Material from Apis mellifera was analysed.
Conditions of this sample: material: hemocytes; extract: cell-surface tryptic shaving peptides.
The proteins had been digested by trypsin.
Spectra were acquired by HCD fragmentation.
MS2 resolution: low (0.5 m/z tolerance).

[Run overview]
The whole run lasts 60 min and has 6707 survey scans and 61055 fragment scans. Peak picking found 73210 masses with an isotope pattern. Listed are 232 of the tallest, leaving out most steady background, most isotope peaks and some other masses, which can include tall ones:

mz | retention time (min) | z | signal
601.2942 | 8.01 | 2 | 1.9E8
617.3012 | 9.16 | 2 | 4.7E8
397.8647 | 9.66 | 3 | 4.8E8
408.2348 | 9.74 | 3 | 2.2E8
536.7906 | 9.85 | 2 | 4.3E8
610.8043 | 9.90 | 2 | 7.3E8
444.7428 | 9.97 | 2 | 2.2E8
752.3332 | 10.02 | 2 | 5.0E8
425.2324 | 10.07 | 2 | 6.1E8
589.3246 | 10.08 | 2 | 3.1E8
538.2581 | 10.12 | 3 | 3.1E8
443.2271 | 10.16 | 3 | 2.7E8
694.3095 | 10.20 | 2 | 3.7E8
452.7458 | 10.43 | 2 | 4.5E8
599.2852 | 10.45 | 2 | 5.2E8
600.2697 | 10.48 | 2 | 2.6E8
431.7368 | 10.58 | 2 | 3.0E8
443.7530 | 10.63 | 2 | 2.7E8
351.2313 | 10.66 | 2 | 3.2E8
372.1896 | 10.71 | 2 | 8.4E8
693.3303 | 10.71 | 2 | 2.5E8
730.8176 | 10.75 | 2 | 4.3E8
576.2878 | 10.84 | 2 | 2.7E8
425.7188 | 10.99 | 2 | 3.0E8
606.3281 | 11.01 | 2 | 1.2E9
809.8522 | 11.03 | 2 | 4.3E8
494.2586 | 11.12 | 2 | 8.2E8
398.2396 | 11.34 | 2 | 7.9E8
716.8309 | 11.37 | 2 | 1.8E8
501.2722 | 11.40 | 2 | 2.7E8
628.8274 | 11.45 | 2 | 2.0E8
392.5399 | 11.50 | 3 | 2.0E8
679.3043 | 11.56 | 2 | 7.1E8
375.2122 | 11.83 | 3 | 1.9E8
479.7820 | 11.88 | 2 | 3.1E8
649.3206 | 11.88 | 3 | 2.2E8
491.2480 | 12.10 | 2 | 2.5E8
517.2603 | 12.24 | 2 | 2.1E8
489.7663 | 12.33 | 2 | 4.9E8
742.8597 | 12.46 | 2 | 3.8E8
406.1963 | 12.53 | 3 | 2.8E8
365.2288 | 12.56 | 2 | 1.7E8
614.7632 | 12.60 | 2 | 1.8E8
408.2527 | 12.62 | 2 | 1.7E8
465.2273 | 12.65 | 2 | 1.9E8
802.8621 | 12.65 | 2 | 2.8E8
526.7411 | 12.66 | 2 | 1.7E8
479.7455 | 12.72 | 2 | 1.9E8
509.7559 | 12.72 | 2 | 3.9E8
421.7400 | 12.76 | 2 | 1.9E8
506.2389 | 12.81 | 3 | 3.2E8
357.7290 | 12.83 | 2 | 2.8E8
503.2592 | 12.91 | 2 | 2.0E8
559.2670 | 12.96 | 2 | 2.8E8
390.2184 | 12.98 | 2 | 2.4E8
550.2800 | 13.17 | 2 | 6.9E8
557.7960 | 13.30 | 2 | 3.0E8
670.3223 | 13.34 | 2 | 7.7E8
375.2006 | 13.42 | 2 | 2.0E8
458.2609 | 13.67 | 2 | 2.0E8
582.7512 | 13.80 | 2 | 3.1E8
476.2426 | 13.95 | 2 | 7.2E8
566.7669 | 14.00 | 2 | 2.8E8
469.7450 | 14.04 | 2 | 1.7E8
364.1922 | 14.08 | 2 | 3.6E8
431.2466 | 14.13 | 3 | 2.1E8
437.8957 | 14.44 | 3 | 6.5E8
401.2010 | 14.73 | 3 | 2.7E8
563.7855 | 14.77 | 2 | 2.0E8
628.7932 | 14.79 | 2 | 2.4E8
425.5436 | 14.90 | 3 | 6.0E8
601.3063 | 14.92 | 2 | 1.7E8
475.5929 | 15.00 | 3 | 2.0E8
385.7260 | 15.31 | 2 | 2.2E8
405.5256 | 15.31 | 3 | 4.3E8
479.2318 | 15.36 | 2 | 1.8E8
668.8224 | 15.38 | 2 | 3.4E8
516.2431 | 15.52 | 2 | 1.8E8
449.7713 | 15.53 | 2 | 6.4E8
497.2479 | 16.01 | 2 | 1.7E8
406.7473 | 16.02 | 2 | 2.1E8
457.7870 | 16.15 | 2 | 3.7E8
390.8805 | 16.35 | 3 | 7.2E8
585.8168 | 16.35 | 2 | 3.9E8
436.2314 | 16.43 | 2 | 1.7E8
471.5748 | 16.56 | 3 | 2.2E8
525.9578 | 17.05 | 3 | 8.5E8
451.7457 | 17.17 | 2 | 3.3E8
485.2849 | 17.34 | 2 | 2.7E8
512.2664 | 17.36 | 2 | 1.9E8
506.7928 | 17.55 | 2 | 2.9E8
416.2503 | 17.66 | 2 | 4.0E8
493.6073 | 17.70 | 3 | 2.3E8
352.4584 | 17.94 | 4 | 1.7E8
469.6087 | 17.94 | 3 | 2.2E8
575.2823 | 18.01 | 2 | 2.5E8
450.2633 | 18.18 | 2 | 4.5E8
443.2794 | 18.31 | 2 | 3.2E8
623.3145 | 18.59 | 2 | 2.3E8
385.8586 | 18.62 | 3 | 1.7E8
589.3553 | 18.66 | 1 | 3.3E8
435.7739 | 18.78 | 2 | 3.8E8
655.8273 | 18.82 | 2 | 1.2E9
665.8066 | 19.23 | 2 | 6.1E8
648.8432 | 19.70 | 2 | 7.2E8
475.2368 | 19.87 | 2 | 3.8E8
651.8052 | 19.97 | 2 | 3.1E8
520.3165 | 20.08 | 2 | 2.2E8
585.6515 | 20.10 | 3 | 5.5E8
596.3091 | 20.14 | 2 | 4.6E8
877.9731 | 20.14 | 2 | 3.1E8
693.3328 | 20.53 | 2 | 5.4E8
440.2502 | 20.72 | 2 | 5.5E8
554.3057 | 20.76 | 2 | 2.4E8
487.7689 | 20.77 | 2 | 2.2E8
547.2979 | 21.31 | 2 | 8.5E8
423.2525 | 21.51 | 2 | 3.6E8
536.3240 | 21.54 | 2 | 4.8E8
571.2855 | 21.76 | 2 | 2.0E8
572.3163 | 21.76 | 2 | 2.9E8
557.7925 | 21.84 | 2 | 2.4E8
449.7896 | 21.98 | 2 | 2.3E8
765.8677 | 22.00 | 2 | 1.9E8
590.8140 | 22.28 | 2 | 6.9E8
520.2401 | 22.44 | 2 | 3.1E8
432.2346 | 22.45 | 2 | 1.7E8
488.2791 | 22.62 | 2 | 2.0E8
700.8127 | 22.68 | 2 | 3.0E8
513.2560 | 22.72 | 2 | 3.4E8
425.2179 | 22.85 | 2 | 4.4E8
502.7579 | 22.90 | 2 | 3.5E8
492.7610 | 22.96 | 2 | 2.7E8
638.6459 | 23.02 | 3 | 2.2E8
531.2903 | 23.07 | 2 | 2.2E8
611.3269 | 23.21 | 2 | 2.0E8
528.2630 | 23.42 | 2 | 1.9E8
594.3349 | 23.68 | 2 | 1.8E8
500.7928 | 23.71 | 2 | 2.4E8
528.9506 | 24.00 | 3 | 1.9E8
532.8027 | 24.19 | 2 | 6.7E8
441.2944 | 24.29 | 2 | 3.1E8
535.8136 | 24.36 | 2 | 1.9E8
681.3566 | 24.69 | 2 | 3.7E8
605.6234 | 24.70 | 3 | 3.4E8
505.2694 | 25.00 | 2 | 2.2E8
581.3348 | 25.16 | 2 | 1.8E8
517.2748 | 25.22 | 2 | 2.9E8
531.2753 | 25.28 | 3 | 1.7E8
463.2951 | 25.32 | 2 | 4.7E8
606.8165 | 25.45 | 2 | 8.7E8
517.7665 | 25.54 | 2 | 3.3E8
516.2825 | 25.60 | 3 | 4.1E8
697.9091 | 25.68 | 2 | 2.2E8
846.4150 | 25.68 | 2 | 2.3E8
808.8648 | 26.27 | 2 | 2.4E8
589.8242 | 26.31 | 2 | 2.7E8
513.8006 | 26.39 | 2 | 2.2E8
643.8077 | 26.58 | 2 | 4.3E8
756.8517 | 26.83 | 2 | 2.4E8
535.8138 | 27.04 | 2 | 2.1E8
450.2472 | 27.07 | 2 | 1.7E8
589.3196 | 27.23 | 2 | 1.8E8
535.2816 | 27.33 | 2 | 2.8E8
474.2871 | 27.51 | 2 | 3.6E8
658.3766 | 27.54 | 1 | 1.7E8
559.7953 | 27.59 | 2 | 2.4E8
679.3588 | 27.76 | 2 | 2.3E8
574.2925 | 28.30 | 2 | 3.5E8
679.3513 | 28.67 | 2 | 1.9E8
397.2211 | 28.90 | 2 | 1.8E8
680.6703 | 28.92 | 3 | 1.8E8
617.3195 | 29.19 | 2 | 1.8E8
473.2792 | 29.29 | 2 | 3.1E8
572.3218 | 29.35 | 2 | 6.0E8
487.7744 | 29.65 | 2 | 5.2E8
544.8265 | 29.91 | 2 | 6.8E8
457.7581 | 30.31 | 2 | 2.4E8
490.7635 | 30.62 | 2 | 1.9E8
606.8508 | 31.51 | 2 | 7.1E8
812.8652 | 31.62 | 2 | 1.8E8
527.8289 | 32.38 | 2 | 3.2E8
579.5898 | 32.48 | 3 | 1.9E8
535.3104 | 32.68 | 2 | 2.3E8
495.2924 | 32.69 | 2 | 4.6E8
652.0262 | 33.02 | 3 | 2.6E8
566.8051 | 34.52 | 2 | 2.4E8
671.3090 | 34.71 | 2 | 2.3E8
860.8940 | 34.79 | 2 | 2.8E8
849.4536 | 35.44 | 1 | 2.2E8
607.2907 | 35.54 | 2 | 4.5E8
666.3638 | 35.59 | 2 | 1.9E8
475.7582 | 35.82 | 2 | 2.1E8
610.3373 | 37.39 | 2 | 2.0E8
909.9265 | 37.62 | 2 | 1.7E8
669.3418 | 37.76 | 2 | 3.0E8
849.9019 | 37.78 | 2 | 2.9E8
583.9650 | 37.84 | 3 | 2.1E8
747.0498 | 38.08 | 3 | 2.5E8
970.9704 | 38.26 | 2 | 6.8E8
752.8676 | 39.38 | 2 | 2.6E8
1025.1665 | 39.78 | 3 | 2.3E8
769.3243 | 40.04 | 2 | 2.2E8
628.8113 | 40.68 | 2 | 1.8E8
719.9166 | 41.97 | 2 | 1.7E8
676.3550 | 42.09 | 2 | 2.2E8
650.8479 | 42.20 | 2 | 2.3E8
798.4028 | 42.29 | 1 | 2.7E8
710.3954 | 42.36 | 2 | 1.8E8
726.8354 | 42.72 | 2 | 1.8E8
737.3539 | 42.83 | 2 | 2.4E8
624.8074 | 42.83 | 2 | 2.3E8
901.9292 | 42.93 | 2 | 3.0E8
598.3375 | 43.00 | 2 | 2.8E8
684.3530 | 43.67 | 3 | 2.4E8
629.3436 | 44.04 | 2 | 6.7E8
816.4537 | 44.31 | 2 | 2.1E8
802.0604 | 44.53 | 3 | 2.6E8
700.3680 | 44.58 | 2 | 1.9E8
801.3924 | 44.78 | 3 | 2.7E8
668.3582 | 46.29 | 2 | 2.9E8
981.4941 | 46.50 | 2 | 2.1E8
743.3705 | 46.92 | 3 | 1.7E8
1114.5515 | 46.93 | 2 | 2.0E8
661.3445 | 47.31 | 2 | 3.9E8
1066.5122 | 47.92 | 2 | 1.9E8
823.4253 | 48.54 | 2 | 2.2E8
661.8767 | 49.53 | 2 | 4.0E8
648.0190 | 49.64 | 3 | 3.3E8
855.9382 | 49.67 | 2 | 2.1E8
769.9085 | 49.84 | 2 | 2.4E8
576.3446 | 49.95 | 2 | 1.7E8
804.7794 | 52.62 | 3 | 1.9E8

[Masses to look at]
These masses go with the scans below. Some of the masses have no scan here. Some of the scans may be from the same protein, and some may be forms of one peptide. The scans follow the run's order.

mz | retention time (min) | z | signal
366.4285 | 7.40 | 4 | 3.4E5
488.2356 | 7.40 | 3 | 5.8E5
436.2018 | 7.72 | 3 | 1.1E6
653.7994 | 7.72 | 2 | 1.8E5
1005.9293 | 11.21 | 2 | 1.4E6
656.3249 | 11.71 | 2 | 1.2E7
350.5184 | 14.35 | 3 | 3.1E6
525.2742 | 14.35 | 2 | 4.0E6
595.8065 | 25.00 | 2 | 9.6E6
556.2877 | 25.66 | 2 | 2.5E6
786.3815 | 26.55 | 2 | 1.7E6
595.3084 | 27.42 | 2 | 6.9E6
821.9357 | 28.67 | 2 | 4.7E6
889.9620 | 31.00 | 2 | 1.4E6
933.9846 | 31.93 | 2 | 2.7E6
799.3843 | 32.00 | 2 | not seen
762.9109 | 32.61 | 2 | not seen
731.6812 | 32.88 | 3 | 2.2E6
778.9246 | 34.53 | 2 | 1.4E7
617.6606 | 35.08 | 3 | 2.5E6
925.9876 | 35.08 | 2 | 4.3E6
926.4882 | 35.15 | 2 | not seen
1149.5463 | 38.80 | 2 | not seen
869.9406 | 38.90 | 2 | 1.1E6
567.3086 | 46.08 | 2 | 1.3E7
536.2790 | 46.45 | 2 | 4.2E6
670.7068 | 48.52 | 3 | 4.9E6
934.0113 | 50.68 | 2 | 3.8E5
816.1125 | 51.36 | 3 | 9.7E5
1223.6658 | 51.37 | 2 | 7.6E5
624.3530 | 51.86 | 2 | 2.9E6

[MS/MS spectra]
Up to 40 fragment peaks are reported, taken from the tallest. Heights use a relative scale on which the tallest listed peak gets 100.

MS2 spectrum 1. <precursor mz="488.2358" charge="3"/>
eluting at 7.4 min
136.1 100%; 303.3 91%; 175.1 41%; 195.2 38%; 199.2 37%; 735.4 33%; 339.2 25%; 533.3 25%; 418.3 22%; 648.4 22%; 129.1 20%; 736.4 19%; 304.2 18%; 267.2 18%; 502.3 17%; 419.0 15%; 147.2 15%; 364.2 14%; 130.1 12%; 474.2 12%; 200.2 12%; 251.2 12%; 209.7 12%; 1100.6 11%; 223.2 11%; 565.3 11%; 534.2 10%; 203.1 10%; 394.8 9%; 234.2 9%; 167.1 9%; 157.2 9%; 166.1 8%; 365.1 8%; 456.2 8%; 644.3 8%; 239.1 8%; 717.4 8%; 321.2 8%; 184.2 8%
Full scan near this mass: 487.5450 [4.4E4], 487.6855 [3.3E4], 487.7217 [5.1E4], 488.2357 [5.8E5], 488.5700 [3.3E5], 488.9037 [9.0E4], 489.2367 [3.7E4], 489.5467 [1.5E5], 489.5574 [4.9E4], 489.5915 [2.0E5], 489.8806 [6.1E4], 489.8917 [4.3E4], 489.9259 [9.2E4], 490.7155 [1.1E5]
Peptide matches:
1. IIHGSGYSDDDKR [99%]
Source protein: Guanine nucleotide-binding protein subunit alpha (LOC550818, A0A7M7ILG7)
Matched peaks:
- 175.1: y1 +R
- 303.3: y2 +K
- 418.3: y3 +D
- 209.7: y3++
- 533.3: y4 +D
- 267.2: y4++
- 648.4: y5 +D
- 735.4: y6 +S
- 364.2: b3 +IIH
- 565.3: b6 +GSG
- 157.2: y1-H2O
- 717.4: y6-H2O
- 199.2: a2
- 136.1: Y immonium
- 534.2: y4 isotope
- 736.4: y6 isotope

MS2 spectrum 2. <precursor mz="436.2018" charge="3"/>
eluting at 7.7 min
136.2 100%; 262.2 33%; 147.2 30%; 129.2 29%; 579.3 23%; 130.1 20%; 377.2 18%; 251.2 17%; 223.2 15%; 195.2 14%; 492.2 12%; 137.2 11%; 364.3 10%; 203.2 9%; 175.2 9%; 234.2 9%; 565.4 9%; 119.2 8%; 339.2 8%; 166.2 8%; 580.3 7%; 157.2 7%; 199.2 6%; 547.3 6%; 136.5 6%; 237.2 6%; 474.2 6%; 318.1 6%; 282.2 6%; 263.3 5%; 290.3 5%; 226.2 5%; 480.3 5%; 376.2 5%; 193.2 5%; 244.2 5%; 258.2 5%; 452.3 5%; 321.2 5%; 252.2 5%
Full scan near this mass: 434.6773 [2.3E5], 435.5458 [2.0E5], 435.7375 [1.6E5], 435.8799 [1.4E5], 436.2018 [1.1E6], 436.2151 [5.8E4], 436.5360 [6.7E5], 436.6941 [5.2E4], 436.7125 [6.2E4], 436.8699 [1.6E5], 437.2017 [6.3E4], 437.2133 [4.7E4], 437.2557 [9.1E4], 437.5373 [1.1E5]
Relative to scan 1, the neutral mass is about 156.10 Da lighter. Shared peaks include that scan's b3 and b6. Moved by the same mass: that scan's y2 to 147.2 (y1 here), y3 to 262.2 (y2 here), y4 to 377.2 (y3 here), y5 to 492.2 (y4 here), y6 to 579.3 (y5 here).
Peptide matches:
1. IIHGSGYSDDDK [98%]
Source protein: Guanine nucleotide-binding protein subunit alpha (LOC550818, A0A7M7ILG7)
Matched peaks:
- 147.2: y1 +K
- 262.2: y2 +D
- 377.2: y3 +D
- 492.2: y4 +D
- 579.3: y5 +S
- 364.3: b3 +IIH
- 565.4: b6 +GSG
- 129.2: y1-H2O
- 244.2: y2-H2O
- 474.2: y4-H2O
- 199.2: a2
- 136.2: Y immonium
- 580.3: y5 isotope

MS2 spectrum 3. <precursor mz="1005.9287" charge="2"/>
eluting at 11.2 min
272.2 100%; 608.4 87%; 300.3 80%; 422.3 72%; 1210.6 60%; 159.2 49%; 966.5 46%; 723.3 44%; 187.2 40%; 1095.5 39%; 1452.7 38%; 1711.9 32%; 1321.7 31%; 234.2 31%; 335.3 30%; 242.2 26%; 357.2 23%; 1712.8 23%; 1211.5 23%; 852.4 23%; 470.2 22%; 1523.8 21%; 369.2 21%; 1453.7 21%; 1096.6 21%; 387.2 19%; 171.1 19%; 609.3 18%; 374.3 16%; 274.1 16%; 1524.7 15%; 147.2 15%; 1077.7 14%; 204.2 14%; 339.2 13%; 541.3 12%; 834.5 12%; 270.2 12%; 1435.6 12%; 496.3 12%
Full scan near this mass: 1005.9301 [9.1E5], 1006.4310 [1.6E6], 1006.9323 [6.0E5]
Peptide matches:
1. IWSTANQDENEDGESTSK [99%]
Source protein: Ribosome biogenesis protein WDR12 homolog (LOC413404, A0A7M7R6G5)
Matched peaks:
- 147.2: y1 +K
- 234.2: y2 +S
- 335.3: y3 +T
- 422.3: y4 +S
- 608.4: y6 +GE
- 723.3: y7 +D
- 852.4: y8 +E
- 966.5: y9 +N
- 1095.5: y10 +E
- 1210.6: y11 +D
- 1452.7: y13 +NQ
- 1523.8: y14 +A
- 1711.9: y16 +ST
- 300.3: b2 +IW
- 387.2: b3 +S
- 834.5: y8-H2O
- 1435.6: y13-NH3
- 369.2: b3-H2O
- 470.2: b4-H2O
- 541.3: b5-H2O
- 272.2: a2
- 159.2: W immonium
- 609.3: y6 isotope
- 1096.6: y10 isotope
- 1211.5: y11 isotope
- 1453.7: y13 isotope
- 1524.7: y14 isotope
- 1712.8: y16 isotope

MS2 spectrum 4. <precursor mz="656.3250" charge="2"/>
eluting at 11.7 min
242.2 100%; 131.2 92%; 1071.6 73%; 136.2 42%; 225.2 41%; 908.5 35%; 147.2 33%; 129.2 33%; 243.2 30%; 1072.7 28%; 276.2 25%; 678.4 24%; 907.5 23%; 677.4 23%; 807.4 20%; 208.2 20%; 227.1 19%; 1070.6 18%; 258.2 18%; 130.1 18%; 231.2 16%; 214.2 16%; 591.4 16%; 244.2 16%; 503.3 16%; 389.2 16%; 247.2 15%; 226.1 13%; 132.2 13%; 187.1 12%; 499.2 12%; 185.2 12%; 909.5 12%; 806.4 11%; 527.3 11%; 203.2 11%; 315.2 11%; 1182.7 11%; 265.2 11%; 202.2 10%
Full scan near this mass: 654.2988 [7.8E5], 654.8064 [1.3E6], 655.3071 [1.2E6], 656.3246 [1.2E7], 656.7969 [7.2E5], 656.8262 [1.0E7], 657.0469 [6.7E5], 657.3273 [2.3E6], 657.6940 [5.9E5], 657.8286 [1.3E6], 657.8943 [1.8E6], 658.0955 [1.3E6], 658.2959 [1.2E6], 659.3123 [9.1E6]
Peptide matches:
1. IQYTESSNIEK [99%]
Source protein: Guanine nucleotide-binding protein subunit alpha (LOC550818, A0A7M7ILG7)
Matched peaks:
- 147.2: y1 +K
- 276.2: y2 +E
- 389.2: y3 +I
- 503.3: y4 +N
- 677.4: y6 +SS
- 806.4: y7 +E
- 907.5: y8 +T
- 1070.6: y9 +Y
- 242.2: b2 +IQ
- 129.2: y1-H2O
- 258.2: y2-H2O
- 225.2: b2-NH3
- 214.2: a2
- 136.2: Y immonium

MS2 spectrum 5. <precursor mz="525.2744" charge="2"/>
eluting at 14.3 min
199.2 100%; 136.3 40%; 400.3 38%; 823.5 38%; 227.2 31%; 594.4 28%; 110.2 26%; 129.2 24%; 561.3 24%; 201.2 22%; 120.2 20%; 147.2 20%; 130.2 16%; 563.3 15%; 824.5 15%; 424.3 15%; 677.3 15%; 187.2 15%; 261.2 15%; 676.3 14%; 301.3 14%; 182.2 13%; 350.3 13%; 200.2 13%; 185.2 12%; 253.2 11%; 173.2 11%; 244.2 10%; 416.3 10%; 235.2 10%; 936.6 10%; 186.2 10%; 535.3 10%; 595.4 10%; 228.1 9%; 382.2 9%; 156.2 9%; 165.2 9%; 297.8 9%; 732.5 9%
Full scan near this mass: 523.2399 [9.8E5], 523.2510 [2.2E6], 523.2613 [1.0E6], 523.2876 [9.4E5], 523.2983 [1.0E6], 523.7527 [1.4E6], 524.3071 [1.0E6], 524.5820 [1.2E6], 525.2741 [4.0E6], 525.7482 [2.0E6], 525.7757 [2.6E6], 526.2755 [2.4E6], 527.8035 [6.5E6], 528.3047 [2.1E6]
Peptide matches:
1. IIFDHYNK [99%]
Source protein: RNA (guanine-9-)-methyltransferase domain-containing protein 1 (LOC100577673, A0A7M7GUJ3)
Matched peaks:
- 147.2: y1 +K
- 261.2: y2 +N
- 424.3: y3 +Y
- 561.3: y4 +H
- 676.3: y5 +D
- 823.5: y6 +F
- 936.6: y7 +I
- 227.2: b2 +II
- 129.2: y1-H2O
- 244.2: y2-NH3
- 199.2: a2
- 110.2: H immonium
- 120.2: F immonium
- 136.3: Y immonium
- 824.5: y6 isotope

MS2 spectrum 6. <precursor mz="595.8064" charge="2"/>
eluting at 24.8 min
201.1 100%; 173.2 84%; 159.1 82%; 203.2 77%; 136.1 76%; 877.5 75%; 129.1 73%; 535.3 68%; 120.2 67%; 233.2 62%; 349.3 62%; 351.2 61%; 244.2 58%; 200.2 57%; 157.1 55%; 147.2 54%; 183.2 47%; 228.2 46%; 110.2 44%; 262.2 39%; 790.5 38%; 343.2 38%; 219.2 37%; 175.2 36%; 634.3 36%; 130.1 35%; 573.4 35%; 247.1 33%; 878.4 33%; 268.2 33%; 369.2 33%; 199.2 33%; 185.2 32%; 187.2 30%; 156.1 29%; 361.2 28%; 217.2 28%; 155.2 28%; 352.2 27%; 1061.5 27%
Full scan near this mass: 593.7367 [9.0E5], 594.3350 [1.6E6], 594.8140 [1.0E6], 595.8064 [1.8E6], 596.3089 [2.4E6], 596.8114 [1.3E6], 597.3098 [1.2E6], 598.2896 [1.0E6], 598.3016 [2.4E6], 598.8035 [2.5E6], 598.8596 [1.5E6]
Peptide matches:
1. EAISGVVWSDK [99%]
Source protein: Ribosome biogenesis protein WDR12 homolog (LOC413404, A0A7M7R6G5)
Matched peaks:
- 147.2: y1 +K
- 262.2: y2 +D
- 349.3: y3 +S
- 535.3: y4 +W
- 634.3: y5 +V
- 790.5: y7 +GV
- 877.5: y8 +S
- 1061.5: y10 +AI
- 201.1: b2 +EA
- 129.1: y1-H2O
- 183.2: b2-H2O
- 173.2: a2
- 159.1: W immonium
- 878.4: y8 isotope

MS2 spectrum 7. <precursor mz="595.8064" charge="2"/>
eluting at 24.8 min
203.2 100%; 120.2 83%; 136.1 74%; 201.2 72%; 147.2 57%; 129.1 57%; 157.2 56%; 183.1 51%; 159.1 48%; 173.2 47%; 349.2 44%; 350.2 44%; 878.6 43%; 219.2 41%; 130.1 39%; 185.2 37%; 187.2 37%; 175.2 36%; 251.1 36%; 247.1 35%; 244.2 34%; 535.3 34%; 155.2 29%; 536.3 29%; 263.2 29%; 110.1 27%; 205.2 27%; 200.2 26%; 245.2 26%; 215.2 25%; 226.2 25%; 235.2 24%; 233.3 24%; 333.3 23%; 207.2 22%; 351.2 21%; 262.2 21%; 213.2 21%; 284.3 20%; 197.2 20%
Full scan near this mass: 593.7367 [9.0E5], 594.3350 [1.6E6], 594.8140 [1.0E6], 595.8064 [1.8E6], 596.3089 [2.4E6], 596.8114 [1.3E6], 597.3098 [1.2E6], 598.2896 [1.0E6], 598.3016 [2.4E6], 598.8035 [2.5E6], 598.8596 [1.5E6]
The same precursor as scan 6 and at about the same time. Shared peaks include scan 6's b2, y1, y2, y3 and y4.
Peptide matches:
1. EAISGVVWSDK [99%]
Source protein: Ribosome biogenesis protein WDR12 homolog (LOC413404, A0A7M7R6G5)
Matched peaks:
- 147.2: y1 +K
- 262.2: y2 +D
- 349.2: y3 +S
- 535.3: y4 +W
- 201.2: b2 +EA
- 129.1: y1-H2O
- 183.1: b2-H2O
- 173.2: a2
- 159.1: W immonium

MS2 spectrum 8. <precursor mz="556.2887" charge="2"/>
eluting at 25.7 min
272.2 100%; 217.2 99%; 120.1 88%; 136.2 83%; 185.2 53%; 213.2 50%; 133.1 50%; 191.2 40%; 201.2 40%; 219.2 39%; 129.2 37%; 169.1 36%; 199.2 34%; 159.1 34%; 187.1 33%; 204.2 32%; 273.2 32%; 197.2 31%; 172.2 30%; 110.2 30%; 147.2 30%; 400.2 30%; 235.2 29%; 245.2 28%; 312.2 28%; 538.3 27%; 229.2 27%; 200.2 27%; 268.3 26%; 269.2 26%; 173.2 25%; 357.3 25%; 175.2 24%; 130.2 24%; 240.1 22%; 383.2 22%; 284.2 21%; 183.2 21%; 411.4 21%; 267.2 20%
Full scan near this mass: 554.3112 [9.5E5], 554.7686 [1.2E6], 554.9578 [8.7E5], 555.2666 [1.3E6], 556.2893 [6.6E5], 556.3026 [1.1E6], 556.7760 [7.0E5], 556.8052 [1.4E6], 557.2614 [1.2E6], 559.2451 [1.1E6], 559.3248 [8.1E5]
Peptide matches:
1. MLLVDTYEK [90%]
Source protein: glutamate synthase (NADH) (LOC413372, A0A7M7L285)
Matched peaks:
- 147.2: y1 +K
- 245.2: b2 +ML
- 129.2: y1-H2O
- 217.2: a2
- 136.2: Y immonium

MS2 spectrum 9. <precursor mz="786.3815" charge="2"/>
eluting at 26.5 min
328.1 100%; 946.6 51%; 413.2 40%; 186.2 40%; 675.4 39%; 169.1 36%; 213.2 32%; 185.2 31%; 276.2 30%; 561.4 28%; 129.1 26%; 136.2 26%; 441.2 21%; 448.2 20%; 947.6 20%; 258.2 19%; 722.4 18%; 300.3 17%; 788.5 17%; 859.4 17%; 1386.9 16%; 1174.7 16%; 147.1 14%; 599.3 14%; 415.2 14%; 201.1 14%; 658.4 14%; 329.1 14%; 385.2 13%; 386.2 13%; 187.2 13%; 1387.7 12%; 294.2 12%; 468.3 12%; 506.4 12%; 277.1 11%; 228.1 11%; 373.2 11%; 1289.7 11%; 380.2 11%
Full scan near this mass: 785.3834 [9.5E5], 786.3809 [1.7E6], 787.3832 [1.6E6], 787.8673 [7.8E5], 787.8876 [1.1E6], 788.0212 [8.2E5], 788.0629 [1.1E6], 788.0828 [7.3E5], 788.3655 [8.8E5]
Peptide matches:
1. GQPDDISAINLGDEK [99%]
Source protein: Calcium-transporting ATPase (LOC551261, A0A7M7MM31)
Matched peaks:
- 147.1: y1 +K
- 276.2: y2 +E
- 448.2: y4 +GD
- 561.4: y5 +L
- 675.4: y6 +N
- 788.5: y7 +I
- 859.4: y8 +A
- 946.6: y9 +S
- 1174.7: y11 +DI
- 1289.7: y12 +D
- 1386.9: y13 +P
- 186.2: b2 +GQ
- 129.1: y1-H2O
- 258.2: y2-H2O
- 373.2: y3-H2O
- 658.4: y6-NH3
- 169.1: b2-NH3
- 380.2: b4-H2O
- 947.6: y9 isotope
- 1387.7: y13 isotope

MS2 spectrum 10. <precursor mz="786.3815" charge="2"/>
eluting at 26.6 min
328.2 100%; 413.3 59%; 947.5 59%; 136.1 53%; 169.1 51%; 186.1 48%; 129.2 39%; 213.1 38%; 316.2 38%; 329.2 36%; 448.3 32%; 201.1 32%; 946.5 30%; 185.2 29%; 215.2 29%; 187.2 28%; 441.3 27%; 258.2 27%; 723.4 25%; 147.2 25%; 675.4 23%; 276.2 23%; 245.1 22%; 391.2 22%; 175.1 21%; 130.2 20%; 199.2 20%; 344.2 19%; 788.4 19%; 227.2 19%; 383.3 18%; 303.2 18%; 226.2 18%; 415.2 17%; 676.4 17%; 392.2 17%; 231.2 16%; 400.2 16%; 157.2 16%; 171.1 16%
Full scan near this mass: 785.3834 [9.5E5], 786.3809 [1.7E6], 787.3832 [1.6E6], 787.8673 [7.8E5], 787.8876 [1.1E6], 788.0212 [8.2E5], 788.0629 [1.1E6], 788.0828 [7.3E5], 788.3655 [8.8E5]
The same precursor as scan 9 and at about the same time. The peaks in common include that scan's b2, y1, y2, y4, y6, y7 and y9.
Peptide matches:
1. GQPDDISAINLGDEK [99%]
Source protein: Calcium-transporting ATPase (LOC551261, A0A7M7MM31)
Matched peaks:
- 147.2: y1 +K
- 276.2: y2 +E
- 391.2: y3 +D
- 448.3: y4 +G
- 675.4: y6 +NL
- 788.4: y7 +I
- 946.5: y9 +SA
- 186.1: b2 +GQ
- 129.2: y1-H2O
- 258.2: y2-H2O
- 169.1: b2-NH3

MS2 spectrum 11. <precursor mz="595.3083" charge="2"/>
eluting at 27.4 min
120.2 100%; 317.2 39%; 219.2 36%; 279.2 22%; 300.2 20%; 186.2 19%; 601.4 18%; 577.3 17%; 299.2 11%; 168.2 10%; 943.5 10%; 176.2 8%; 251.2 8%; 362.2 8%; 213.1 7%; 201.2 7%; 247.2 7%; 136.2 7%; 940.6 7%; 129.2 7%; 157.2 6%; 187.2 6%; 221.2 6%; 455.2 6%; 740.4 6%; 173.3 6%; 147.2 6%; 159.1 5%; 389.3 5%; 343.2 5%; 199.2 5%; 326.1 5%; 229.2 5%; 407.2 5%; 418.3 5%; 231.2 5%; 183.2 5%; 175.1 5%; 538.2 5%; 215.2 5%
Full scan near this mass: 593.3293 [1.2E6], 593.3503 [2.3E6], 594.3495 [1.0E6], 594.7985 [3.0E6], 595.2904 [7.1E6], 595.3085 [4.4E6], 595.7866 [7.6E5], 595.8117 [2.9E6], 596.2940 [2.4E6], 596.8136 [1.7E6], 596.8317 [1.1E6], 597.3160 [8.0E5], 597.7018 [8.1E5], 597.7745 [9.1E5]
Peptide matches:
1. FVDLNPDIEK [98%]
Source protein: Guanine nucleotide-binding protein subunit alpha (LOC550818, A0A7M7ILG7)
Matched peaks:
- 147.2: y1 +K
- 389.3: y3 +IE
- 601.4: y5 +PD
- 943.5: y8 +DLN
- 247.2: b2 +FV
- 362.2: b3 +D
- 129.2: y1-H2O
- 229.2: b2-H2O
- 219.2: a2

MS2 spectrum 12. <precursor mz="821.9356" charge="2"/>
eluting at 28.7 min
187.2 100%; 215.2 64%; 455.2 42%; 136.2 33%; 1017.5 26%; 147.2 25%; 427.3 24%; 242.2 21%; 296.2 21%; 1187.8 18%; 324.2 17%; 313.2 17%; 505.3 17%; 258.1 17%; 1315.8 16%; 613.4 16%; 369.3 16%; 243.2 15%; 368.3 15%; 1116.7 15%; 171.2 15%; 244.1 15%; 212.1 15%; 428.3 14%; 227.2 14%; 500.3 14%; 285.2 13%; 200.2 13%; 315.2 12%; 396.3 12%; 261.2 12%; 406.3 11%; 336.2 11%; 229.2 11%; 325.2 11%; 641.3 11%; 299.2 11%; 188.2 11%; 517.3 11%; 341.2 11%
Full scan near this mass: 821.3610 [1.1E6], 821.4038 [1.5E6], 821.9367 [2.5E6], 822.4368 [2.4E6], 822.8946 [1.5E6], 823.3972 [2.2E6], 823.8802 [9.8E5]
Peptide matches:
1. TLLGAAVDQQEQEIK [99%]
Source protein: Calcium-transporting ATPase (LOC551261, A0A7M7MM31)
Matched peaks:
- 147.2: y1 +K
- 517.3: y4 +QEI
- 1017.5: y8
- 1116.7: y9 +V
- 1187.8: y10 +A
- 1315.8: y12 +GA
- 215.2: b2 +TL
- 242.2: y2-H2O
- 368.3: b4-NH3
- 187.2: a2
- 500.3: y4-NH3 or y8-H2O++

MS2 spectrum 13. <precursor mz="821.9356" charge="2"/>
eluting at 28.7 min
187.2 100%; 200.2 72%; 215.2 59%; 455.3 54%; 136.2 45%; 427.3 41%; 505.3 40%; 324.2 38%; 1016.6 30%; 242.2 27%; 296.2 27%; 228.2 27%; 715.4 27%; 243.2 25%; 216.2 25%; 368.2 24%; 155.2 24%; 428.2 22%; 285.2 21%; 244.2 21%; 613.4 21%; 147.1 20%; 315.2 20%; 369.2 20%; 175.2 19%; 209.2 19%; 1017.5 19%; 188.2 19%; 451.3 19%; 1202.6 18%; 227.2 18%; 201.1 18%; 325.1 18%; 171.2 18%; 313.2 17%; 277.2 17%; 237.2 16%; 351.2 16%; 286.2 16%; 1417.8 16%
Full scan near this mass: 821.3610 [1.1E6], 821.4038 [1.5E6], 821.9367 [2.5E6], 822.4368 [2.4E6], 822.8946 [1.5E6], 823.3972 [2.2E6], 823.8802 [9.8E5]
Peptide matches:
1. TLLGAAVDQQEQEIK [60%]
2. anything else [40%]
Source protein: Calcium-transporting ATPase (LOC551261, A0A7M7MM31), if the peptide is right
Matched peaks:
- 147.1: y1 +K
- 215.2: b2 +TL
- 242.2: y2-H2O
- 187.2: a2

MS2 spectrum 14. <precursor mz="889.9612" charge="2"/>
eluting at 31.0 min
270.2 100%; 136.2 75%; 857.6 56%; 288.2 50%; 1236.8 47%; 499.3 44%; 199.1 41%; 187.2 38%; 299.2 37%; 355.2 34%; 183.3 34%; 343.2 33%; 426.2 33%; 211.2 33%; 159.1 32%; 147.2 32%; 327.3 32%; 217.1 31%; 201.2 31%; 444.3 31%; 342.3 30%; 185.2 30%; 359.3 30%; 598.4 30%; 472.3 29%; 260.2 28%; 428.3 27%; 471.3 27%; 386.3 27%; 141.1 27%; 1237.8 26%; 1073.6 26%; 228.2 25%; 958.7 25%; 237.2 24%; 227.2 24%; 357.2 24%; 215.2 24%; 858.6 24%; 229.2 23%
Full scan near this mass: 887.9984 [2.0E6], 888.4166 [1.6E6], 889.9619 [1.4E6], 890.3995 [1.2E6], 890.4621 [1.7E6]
Peptide matches:
1. ASEVGVYDTPSSNIVLK [99%]
Source protein: glutamate synthase (NADH) (LOC413372, A0A7M7L285)
Matched peaks:
- 147.2: y1 +K
- 359.3: y3 +VL
- 472.3: y4 +I
- 857.6: y8
- 958.7: y9 +T
- 1073.6: y10 +D
- 1236.8: y11 +Y
- 159.1: b2 +AS
- 288.2: b3 +E
- 444.3: b5 +VG
- 342.3: y3-NH3
- 141.1: b2-H2O
- 270.2: b3-H2O
- 426.2: b5-H2O
- 260.2: y2 or a3
- 136.2: Y immonium
- 858.6: y8 isotope
- 1237.8: y11 isotope

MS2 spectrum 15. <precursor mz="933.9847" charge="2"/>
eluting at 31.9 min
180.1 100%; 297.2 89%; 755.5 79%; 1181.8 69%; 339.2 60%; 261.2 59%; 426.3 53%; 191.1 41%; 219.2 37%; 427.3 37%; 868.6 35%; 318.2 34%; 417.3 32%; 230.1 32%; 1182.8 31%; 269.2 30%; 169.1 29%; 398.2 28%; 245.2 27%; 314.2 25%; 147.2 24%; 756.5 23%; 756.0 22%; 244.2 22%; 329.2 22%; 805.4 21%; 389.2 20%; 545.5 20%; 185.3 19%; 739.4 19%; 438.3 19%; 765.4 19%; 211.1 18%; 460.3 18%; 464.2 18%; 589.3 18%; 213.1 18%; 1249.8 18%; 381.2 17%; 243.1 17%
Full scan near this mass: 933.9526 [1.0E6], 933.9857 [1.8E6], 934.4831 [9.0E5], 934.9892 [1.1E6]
Peptide matches:
1. IM[Oxidation]PAQEPTDLPLQVGNK [98%]
Source protein: Calcium-transporting ATPase (LOC551261, A0A7M7MM31)
Matched peaks:
- 147.2: y1 +K
- 318.2: y3 +GN
- 417.3: y4 +V
- 545.5: y5 +Q
- 755.5: y7 +PL
- 868.6: y8 +L
- 1181.8: y11 +PTD
- 243.1: b2-H2O
- 765.4: b7-H2O
- 244.2: y2-NH3 or b2-NH3
- 261.2: y2 or b2
- 1182.8: y11 isotope

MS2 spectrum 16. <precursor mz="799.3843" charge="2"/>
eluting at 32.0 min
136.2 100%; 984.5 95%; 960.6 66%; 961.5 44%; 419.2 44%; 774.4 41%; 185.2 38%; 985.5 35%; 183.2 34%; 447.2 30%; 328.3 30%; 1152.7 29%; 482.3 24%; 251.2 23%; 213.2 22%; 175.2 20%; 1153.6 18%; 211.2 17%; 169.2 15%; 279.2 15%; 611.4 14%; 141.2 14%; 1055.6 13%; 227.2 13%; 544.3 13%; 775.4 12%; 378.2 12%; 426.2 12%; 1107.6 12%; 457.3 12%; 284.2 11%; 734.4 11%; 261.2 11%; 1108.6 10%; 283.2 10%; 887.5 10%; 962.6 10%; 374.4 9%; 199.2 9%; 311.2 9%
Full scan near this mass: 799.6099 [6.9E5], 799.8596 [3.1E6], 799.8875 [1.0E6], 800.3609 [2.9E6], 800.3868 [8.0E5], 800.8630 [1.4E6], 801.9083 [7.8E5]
Peptide matches:
1. LVDYFPEYNGPQR [99%]
Source protein: Guanine nucleotide-binding protein subunit alpha (LOC550818, A0A7M7ILG7)
Matched peaks:
- 175.2: y1 +R
- 457.3: y4 +GPQ
- 734.4: y6 +YN
- 960.6: y8 +PE
- 1107.6: y9 +F
- 213.2: b2 +LV
- 328.3: b3 +D
- 185.2: a2
- 136.2: Y immonium
- 961.5: y8 isotope
- 1108.6: y9 isotope

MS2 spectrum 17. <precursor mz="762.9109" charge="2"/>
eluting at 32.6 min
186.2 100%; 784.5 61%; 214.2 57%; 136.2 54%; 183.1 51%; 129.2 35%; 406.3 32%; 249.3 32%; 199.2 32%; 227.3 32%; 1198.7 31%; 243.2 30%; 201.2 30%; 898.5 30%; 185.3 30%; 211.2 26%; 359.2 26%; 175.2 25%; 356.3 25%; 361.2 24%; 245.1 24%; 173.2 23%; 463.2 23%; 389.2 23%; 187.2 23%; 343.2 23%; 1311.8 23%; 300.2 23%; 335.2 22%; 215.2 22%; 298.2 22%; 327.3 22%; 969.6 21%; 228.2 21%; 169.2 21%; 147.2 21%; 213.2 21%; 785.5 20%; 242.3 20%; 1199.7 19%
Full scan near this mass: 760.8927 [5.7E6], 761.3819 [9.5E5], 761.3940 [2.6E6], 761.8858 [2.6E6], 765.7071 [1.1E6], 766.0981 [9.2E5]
Peptide matches:
1. NVLNDANPISVVNR [90%]
Source protein: glutamate synthase (NADH) (LOC413372, A0A7M7L285)
Matched peaks:
- 175.2: y1 +R
- 784.5: y7
- 898.5: y8 +N
- 969.6: y9 +A
- 1198.7: y11 +ND
- 1311.8: y12 +L
- 214.2: b2 +NV
- 327.3: b3 +L
- 186.2: a2
- 785.5: y7 isotope
- 1199.7: y11 isotope

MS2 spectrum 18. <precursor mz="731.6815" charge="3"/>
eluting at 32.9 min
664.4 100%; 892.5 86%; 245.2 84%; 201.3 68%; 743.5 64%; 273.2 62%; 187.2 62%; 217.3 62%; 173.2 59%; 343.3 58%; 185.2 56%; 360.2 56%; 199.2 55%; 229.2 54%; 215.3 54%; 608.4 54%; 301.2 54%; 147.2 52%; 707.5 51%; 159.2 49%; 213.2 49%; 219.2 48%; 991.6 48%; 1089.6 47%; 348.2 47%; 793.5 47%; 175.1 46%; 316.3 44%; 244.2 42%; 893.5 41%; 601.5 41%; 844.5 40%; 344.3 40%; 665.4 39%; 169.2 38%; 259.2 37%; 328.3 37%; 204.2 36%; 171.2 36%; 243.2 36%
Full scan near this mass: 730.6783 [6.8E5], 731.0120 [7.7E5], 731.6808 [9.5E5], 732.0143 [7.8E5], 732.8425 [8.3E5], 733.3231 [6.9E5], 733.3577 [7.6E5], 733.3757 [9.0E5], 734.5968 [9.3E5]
Peptide matches:
1. KGESFDPMVLSGTHVMEGSGK [99%]
Source protein: Calcium-transporting ATPase (LOC551261, A0A7M7MM31)
Matched peaks:
- 147.2: y1 +K
- 204.2: y2 +G
- 348.2: y4 +GS
- 608.4: y6 +ME
- 707.5: y7 +V
- 844.5: y8 +H
- 1089.6: y11 +SGT
- 664.4: b6
- 892.5: b8 +PM
- 991.6: b9 +V
- 793.5: b15++
- 665.4: b6 isotope
- 893.5: b8 isotope

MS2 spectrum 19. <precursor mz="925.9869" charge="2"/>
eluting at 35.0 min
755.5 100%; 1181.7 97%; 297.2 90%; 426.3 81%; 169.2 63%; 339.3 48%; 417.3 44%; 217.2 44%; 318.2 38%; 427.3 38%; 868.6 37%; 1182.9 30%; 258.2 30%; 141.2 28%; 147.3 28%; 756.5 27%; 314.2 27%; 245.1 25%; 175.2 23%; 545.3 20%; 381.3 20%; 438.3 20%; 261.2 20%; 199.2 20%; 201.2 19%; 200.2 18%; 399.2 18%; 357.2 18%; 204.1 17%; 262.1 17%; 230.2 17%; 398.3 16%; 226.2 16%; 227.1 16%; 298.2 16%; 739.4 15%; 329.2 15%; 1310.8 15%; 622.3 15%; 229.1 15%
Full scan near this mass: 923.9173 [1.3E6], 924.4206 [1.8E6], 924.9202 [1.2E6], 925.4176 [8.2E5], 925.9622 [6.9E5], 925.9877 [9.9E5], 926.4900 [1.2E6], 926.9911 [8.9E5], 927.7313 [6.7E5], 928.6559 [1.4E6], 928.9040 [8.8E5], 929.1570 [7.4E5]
Compared with scan 15, the neutral mass is about 16.00 Da lighter. Recurring here: that scan's y1, y3, y4, y5, y7, y8 and y11.
Peptide matches:
1. IMPAQEPTDLPLQVGNK [99%]
Source protein: Calcium-transporting ATPase (LOC551261, A0A7M7MM31)
Matched peaks:
- 147.3: y1 +K
- 261.2: y2 +N
- 318.2: y3 +G
- 417.3: y4 +V
- 545.3: y5 +Q
- 755.5: y7 +PL
- 868.6: y8 +L
- 1181.7: y11 +PTD
- 1310.8: y12 +E
- 245.1: b2 +IM
- 399.2: y4-H2O
- 217.2: a2
- 314.2: a3
- 739.4: a7
- 756.5: y7 isotope
- 1182.9: y11 isotope

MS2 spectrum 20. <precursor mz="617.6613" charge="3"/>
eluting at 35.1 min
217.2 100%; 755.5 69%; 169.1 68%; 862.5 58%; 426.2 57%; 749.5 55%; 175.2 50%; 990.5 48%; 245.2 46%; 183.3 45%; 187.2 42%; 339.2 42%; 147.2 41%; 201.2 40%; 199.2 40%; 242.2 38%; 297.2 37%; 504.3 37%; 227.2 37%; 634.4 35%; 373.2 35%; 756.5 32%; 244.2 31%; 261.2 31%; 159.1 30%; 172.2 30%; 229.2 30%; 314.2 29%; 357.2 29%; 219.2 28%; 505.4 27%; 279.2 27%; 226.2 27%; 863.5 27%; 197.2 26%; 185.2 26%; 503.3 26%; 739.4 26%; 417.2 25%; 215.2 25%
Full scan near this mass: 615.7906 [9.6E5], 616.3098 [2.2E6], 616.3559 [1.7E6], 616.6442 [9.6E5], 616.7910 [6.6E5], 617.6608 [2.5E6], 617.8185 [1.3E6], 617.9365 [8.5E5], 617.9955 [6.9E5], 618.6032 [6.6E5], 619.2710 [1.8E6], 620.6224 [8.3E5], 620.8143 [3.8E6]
The same neutral mass as scan 19, at another charge and at about the same time. The peaks in common include that scan's b2, y1, y2, y4 and y7.
Peptide matches:
1. IMPAQEPTDLPLQVGNK [90%]
Source protein: Calcium-transporting ATPase (LOC551261, A0A7M7MM31)
Matched peaks:
- 147.2: y1 +K
- 261.2: y2 +N
- 417.2: y4 +VG
- 755.5: y7 +PLQ
- 245.2: b2 +IM
- 227.2: b2-H2O
- 749.5: b7-H2O
- 217.2: a2
- 314.2: a3
- 739.4: a7
- 756.5: y7 isotope

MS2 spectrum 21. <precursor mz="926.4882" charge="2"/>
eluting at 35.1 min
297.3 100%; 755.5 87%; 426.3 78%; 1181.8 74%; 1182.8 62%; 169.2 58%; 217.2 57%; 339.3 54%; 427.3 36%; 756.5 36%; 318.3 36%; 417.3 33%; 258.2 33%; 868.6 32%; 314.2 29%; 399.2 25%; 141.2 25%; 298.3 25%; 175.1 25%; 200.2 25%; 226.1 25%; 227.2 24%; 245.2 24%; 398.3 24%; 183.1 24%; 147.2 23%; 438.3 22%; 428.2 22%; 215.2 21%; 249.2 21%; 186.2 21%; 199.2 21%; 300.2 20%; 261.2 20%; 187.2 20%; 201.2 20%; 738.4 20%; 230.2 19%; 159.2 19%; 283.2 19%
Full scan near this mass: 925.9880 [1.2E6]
Peptide matches:
1. IMPAQEPTDLPLQVGNK picked at isotope +1 [99%]
Source protein: Calcium-transporting ATPase (LOC551261, A0A7M7MM31)
Matched peaks:
- 147.2: y1 +K
- 261.2: y2 +N
- 318.3: y3 +G
- 417.3: y4 +V
- 755.5: y7 +PLQ
- 868.6: y8 +L
- 1181.8: y11 +PTD
- 245.2: b2 +IM
- 300.2: y3-H2O
- 399.2: y4-H2O
- 738.4: y7-NH3
- 217.2: a2
- 314.2: a3
- 756.5: y7 isotope
- 1182.8: y11 isotope

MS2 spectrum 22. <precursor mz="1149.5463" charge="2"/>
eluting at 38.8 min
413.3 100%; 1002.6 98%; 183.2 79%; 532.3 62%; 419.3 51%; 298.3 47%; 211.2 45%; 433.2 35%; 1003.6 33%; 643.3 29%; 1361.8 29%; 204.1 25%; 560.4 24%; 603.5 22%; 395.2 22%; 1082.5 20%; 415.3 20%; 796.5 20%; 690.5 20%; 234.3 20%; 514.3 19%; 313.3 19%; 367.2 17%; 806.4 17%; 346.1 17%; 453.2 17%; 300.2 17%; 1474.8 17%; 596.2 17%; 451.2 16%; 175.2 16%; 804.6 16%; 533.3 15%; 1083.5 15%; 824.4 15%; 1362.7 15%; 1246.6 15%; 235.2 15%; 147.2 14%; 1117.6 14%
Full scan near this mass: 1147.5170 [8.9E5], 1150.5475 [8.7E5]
Peptide matches:
1. PLSDFTYIDEDPTNSALNASK [99%]
Source protein: Calcium-transporting ATPase (LOC551261, A0A7M7MM31)
Matched peaks:
- 147.2: y1 +K
- 234.3: y2 +S
- 419.3: y4 +NA
- 532.3: y5 +L
- 603.5: y6 +A
- 690.5: y7 +S
- 804.6: y8 +N
- 1002.6: y10 +PT
- 1117.6: y11 +D
- 1246.6: y12 +E
- 1361.8: y13 +D
- 1474.8: y14 +I
- 211.2: b2 +PL
- 298.3: b3 +S
- 413.3: b4 +D
- 560.4: b5 +F
- 824.4: b7 +TY
- 395.2: b4-H2O
- 643.3: b6-H2O
- 806.4: b7-H2O
- 183.2: a2
- 796.5: a7
- 533.3: y5 isotope
- 1003.6: y10 isotope
- 1362.7: y13 isotope

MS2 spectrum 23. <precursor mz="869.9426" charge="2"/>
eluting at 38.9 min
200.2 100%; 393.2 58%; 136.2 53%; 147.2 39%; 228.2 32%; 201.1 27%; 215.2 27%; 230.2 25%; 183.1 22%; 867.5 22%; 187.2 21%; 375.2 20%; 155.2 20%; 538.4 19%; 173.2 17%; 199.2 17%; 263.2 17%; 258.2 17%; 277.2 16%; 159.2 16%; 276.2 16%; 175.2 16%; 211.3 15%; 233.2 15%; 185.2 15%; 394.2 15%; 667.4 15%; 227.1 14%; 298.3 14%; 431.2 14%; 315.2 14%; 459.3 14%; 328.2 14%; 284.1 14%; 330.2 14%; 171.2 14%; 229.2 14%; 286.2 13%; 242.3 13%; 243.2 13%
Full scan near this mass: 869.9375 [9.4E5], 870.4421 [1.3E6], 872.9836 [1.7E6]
Peptide matches:
1. NISTEDVISIEYVEK [99%]
Source protein: Ribosome biogenesis protein WDR12 homolog (LOC413404, A0A7M7R6G5)
Matched peaks:
- 147.2: y1 +K
- 276.2: y2 +E
- 375.2: y3 +V
- 538.4: y4 +Y
- 667.4: y5 +E
- 867.5: y7 +SI
- 228.2: b2 +NI
- 315.2: b3 +S
- 258.2: y2-H2O
- 298.3: b3-NH3
- 200.2: a2
- 136.2: Y immonium

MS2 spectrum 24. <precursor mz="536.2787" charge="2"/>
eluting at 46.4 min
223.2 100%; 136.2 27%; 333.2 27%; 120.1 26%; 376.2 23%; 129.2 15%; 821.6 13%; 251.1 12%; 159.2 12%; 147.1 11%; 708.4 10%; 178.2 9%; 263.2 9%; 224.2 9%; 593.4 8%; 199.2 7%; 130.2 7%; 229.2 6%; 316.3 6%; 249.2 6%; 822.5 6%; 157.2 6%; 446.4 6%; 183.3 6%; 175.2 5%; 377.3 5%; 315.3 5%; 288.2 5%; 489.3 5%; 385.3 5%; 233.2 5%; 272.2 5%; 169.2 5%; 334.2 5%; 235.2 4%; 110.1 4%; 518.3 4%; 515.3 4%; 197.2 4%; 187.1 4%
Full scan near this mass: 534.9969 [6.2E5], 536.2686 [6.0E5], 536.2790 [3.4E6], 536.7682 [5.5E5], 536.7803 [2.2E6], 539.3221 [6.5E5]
Peptide matches:
1. SYIDFLWK [98%]
Source protein: RNA (guanine-9-)-methyltransferase domain-containing protein 1 (LOC100577673, A0A7M7GUJ3)
Matched peaks:
- 147.1: y1 +K
- 333.2: y2 +W
- 446.4: y3 +L
- 593.4: y4 +F
- 708.4: y5 +D
- 821.6: y6 +I
- 251.1: b2 +SY
- 129.2: y1-H2O
- 315.3: y2-H2O
- 316.3: y2-NH3
- 233.2: b2-H2O
- 223.2: a2
- 120.1: F immonium
- 136.2: Y immonium
- 159.2: W immonium
- 822.5: y6 isotope

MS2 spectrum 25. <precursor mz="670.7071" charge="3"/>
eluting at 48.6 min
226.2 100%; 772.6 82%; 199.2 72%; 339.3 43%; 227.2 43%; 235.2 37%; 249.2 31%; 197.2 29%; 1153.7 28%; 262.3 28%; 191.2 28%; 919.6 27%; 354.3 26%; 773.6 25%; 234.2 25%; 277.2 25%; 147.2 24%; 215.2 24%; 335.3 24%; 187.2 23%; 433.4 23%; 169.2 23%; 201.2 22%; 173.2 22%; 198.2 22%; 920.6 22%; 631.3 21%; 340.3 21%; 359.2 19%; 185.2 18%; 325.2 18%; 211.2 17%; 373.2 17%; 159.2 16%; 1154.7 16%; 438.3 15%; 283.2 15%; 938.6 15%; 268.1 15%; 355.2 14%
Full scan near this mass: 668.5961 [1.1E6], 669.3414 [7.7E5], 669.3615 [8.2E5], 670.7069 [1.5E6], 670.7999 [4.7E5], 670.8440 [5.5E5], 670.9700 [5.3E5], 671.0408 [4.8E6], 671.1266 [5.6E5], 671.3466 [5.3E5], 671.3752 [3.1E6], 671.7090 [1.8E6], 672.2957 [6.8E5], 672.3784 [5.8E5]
Peptide matches:
1. LLPQLYEPHFPLNITSK [90%]
Source protein: RNA (guanine-9-)-methyltransferase domain-containing protein 1 (LOC100577673, A0A7M7GUJ3)
Matched peaks:
- 147.2: y1 +K
- 234.2: y2 +S
- 335.3: y3 +T
- 772.6: y7
- 919.6: y8 +F
- 1153.7: y10 +PH
- 283.2: b5++
- 199.2: a2
- 773.6: y7 isotope
- 1154.7: y10 isotope

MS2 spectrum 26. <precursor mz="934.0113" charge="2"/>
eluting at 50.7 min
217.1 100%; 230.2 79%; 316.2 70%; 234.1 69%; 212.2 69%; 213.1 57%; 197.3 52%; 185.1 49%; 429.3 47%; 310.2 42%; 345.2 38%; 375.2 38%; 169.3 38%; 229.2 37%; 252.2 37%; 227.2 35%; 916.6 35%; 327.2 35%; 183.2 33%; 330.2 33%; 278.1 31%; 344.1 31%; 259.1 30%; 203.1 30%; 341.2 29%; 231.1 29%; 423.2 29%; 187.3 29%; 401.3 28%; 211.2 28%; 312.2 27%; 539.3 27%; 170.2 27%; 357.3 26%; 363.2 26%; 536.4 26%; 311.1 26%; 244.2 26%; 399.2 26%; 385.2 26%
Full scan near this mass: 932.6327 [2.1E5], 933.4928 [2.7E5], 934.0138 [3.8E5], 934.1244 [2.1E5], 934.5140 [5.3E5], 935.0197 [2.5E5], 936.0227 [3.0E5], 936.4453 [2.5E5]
Peptide matches: unassigned

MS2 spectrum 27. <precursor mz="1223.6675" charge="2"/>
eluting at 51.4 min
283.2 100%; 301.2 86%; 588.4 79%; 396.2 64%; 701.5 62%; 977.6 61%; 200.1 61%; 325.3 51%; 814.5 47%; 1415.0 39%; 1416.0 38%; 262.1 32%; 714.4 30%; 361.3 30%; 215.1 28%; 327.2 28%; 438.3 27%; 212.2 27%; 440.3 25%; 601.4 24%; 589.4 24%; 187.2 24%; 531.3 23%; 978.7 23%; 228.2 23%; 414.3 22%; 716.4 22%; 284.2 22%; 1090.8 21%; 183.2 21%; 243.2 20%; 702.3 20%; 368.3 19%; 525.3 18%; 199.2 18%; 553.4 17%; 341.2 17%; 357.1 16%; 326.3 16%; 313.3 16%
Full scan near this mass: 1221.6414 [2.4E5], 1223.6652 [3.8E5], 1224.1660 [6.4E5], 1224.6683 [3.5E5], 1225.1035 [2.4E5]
Peptide matches:
1. AQTILENFDPNLIYIIGGIVDK [99%]
Source protein: RNA (guanine-9-)-methyltransferase domain-containing protein 1 (LOC100577673, A0A7M7GUJ3)
Matched peaks:
- 262.1: y2 +DK
- 361.3: y3 +V
- 531.3: y5 +GI
- 588.4: y6 +G
- 701.5: y7 +I
- 814.5: y8 +I
- 977.6: y9 +Y
- 1090.8: y10 +I
- 1415.0: y13 +PNL
- 200.1: b2 +AQ
- 301.2: b3 +T
- 414.3: b4 +I
- 183.2: b2-NH3
- 283.2: b3-H2O
- 396.2: b4-H2O
- 589.4: y6 isotope
- 702.3: y7 isotope
- 978.7: y9 isotope
- 1416.0: y13 isotope

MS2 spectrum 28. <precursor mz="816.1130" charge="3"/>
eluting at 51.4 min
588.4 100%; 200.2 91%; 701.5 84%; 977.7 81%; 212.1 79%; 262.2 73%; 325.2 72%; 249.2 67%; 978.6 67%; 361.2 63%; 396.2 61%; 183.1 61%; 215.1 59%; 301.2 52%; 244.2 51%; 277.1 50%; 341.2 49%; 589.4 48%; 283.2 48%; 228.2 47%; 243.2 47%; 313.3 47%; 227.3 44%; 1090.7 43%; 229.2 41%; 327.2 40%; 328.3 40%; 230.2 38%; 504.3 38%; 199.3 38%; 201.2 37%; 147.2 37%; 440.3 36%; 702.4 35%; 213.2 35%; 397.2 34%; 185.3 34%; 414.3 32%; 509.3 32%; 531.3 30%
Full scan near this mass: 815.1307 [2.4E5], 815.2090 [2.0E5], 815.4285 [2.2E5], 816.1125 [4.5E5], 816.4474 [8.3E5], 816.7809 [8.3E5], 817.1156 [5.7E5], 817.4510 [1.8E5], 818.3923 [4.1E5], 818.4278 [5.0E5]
Same neutral mass as scan 27, in a different charge state and at about the same time. Recurring here: that scan's b4, y2, y3, y5, y6, y7, y9 and y10.
Peptide matches:
1. AQTILENFDPNLIYIIGGIVDK [99%]
Source protein: RNA (guanine-9-)-methyltransferase domain-containing protein 1 (LOC100577673, A0A7M7GUJ3)
Matched peaks:
- 147.2: y1 +K
- 262.2: y2 +D
- 361.2: y3 +V
- 531.3: y5 +GI
- 588.4: y6 +G
- 701.5: y7 +I
- 977.7: y9 +YI
- 1090.7: y10 +I
- 200.2: b2 +AQ
- 301.2: b3 +T
- 414.3: b4 +I
- 283.2: b3-H2O
- 509.3: b5-H2O
- 589.4: y6 isotope
- 702.4: y7 isotope

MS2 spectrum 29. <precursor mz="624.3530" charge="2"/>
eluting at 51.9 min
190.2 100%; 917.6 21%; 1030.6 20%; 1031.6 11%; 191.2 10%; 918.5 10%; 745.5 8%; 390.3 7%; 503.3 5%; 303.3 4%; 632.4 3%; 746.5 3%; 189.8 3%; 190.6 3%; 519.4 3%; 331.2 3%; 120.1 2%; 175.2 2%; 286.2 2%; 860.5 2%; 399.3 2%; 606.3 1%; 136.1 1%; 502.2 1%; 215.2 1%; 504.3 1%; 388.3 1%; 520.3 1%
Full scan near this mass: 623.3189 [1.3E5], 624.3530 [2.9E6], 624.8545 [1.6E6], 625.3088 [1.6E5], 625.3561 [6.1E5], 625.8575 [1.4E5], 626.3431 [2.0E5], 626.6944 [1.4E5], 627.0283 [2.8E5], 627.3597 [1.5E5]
Peptide matches: none found

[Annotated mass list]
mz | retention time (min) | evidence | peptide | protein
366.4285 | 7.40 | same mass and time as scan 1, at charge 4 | IIHGSGYSDDDKR | Guanine nucleotide-binding protein subunit alpha (A0A7M7ILG7)
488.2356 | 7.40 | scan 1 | IIHGSGYSDDDKR | Guanine nucleotide-binding protein subunit alpha (A0A7M7ILG7)
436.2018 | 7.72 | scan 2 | IIHGSGYSDDDK | Guanine nucleotide-binding protein subunit alpha (A0A7M7ILG7)
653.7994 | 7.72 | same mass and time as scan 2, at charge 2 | IIHGSGYSDDDK | Guanine nucleotide-binding protein subunit alpha (A0A7M7ILG7)
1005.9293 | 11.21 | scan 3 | IWSTANQDENEDGESTSK | Ribosome biogenesis protein WDR12 homolog (A0A7M7R6G5)
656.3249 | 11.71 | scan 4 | IQYTESSNIEK | Guanine nucleotide-binding protein subunit alpha (A0A7M7ILG7)
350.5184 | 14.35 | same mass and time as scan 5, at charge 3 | IIFDHYNK | RNA (guanine-9-)-methyltransferase domain-containing protein 1 (A0A7M7GUJ3)
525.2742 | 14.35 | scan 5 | IIFDHYNK | RNA (guanine-9-)-methyltransferase domain-containing protein 1 (A0A7M7GUJ3)
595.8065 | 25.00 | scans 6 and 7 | EAISGVVWSDK | Ribosome biogenesis protein WDR12 homolog (A0A7M7R6G5)
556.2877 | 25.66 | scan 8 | MLLVDTYEK | glutamate synthase (NADH) (A0A7M7L285)
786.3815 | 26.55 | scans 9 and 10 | GQPDDISAINLGDEK | Calcium-transporting ATPase (A0A7M7MM31)
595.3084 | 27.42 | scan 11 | FVDLNPDIEK | Guanine nucleotide-binding protein subunit alpha (A0A7M7ILG7)
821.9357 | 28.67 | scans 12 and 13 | TLLGAAVDQQEQEIK | Calcium-transporting ATPase (A0A7M7MM31)
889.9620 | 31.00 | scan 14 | ASEVGVYDTPSSNIVLK | glutamate synthase (NADH) (A0A7M7L285)
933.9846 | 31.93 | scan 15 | IM[Oxidation]PAQEPTDLPLQVGNK | Calcium-transporting ATPase (A0A7M7MM31)
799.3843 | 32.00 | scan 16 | LVDYFPEYNGPQR | Guanine nucleotide-binding protein subunit alpha (A0A7M7ILG7)
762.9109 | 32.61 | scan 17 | NVLNDANPISVVNR | glutamate synthase (NADH) (A0A7M7L285)
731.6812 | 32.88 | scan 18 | KGESFDPMVLSGTHVMEGSGK | Calcium-transporting ATPase (A0A7M7MM31)
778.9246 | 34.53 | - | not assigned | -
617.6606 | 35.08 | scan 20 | IMPAQEPTDLPLQVGNK | Calcium-transporting ATPase (A0A7M7MM31)
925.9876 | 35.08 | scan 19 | IMPAQEPTDLPLQVGNK | Calcium-transporting ATPase (A0A7M7MM31)
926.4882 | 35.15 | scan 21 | IMPAQEPTDLPLQVGNK picked at isotope +1 | Calcium-transporting ATPase (A0A7M7MM31)
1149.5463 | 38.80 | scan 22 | PLSDFTYIDEDPTNSALNASK | Calcium-transporting ATPase (A0A7M7MM31)
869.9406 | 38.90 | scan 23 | NISTEDVISIEYVEK | Ribosome biogenesis protein WDR12 homolog (A0A7M7R6G5)
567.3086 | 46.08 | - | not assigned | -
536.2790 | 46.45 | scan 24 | SYIDFLWK | RNA (guanine-9-)-methyltransferase domain-containing protein 1 (A0A7M7GUJ3)
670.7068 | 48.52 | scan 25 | LLPQLYEPHFPLNITSK | RNA (guanine-9-)-methyltransferase domain-containing protein 1 (A0A7M7GUJ3)
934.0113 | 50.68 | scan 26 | not assigned | -
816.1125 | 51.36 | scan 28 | AQTILENFDPNLIYIIGGIVDK | RNA (guanine-9-)-methyltransferase domain-containing protein 1 (A0A7M7GUJ3)
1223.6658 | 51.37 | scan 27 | AQTILENFDPNLIYIIGGIVDK | RNA (guanine-9-)-methyltransferase domain-containing protein 1 (A0A7M7GUJ3)
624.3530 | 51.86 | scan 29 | not assigned | -

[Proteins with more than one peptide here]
- Scans 1, 2, 4, 11 and 16: 5 peptides of Guanine nucleotide-binding protein subunit alpha (LOC550818, A0A7M7ILG7). These scans cover residues 55-67, 93-103, 325-337 and 350-359 of its 396 residues.
- Scans 3, 6, 7 and 23: 3 peptides of Ribosome biogenesis protein WDR12 homolog (LOC413404, A0A7M7R6G5). These scans cover residues 83-97, 224-241 and 262-272 of its 423 residues.
- Scans 5, 24, 25, 27 and 28: 4 peptides of RNA (guanine-9-)-methyltransferase domain-containing protein 1 (LOC100577673, A0A7M7GUJ3). These scans cover residues 52-59, 118-125, 244-260 and 278-299 of its 387 residues.
- Scans 8, 14 and 17: 3 peptides of glutamate synthase (NADH) (LOC413372, A0A7M7L285). These scans cover residues 388-404, 412-420 and 480-493 of its 2067 residues.
- Scans 9, 10, 12, 15, 18, 19, 20, 21 and 22: 5 peptides of Calcium-transporting ATPase (LOC551261, A0A7M7MM31). These scans cover residues 229-249, 266-280, 495-511, 1052-1066 and 1132-1152 of its 1253 residues. Scan 13 may belong here too.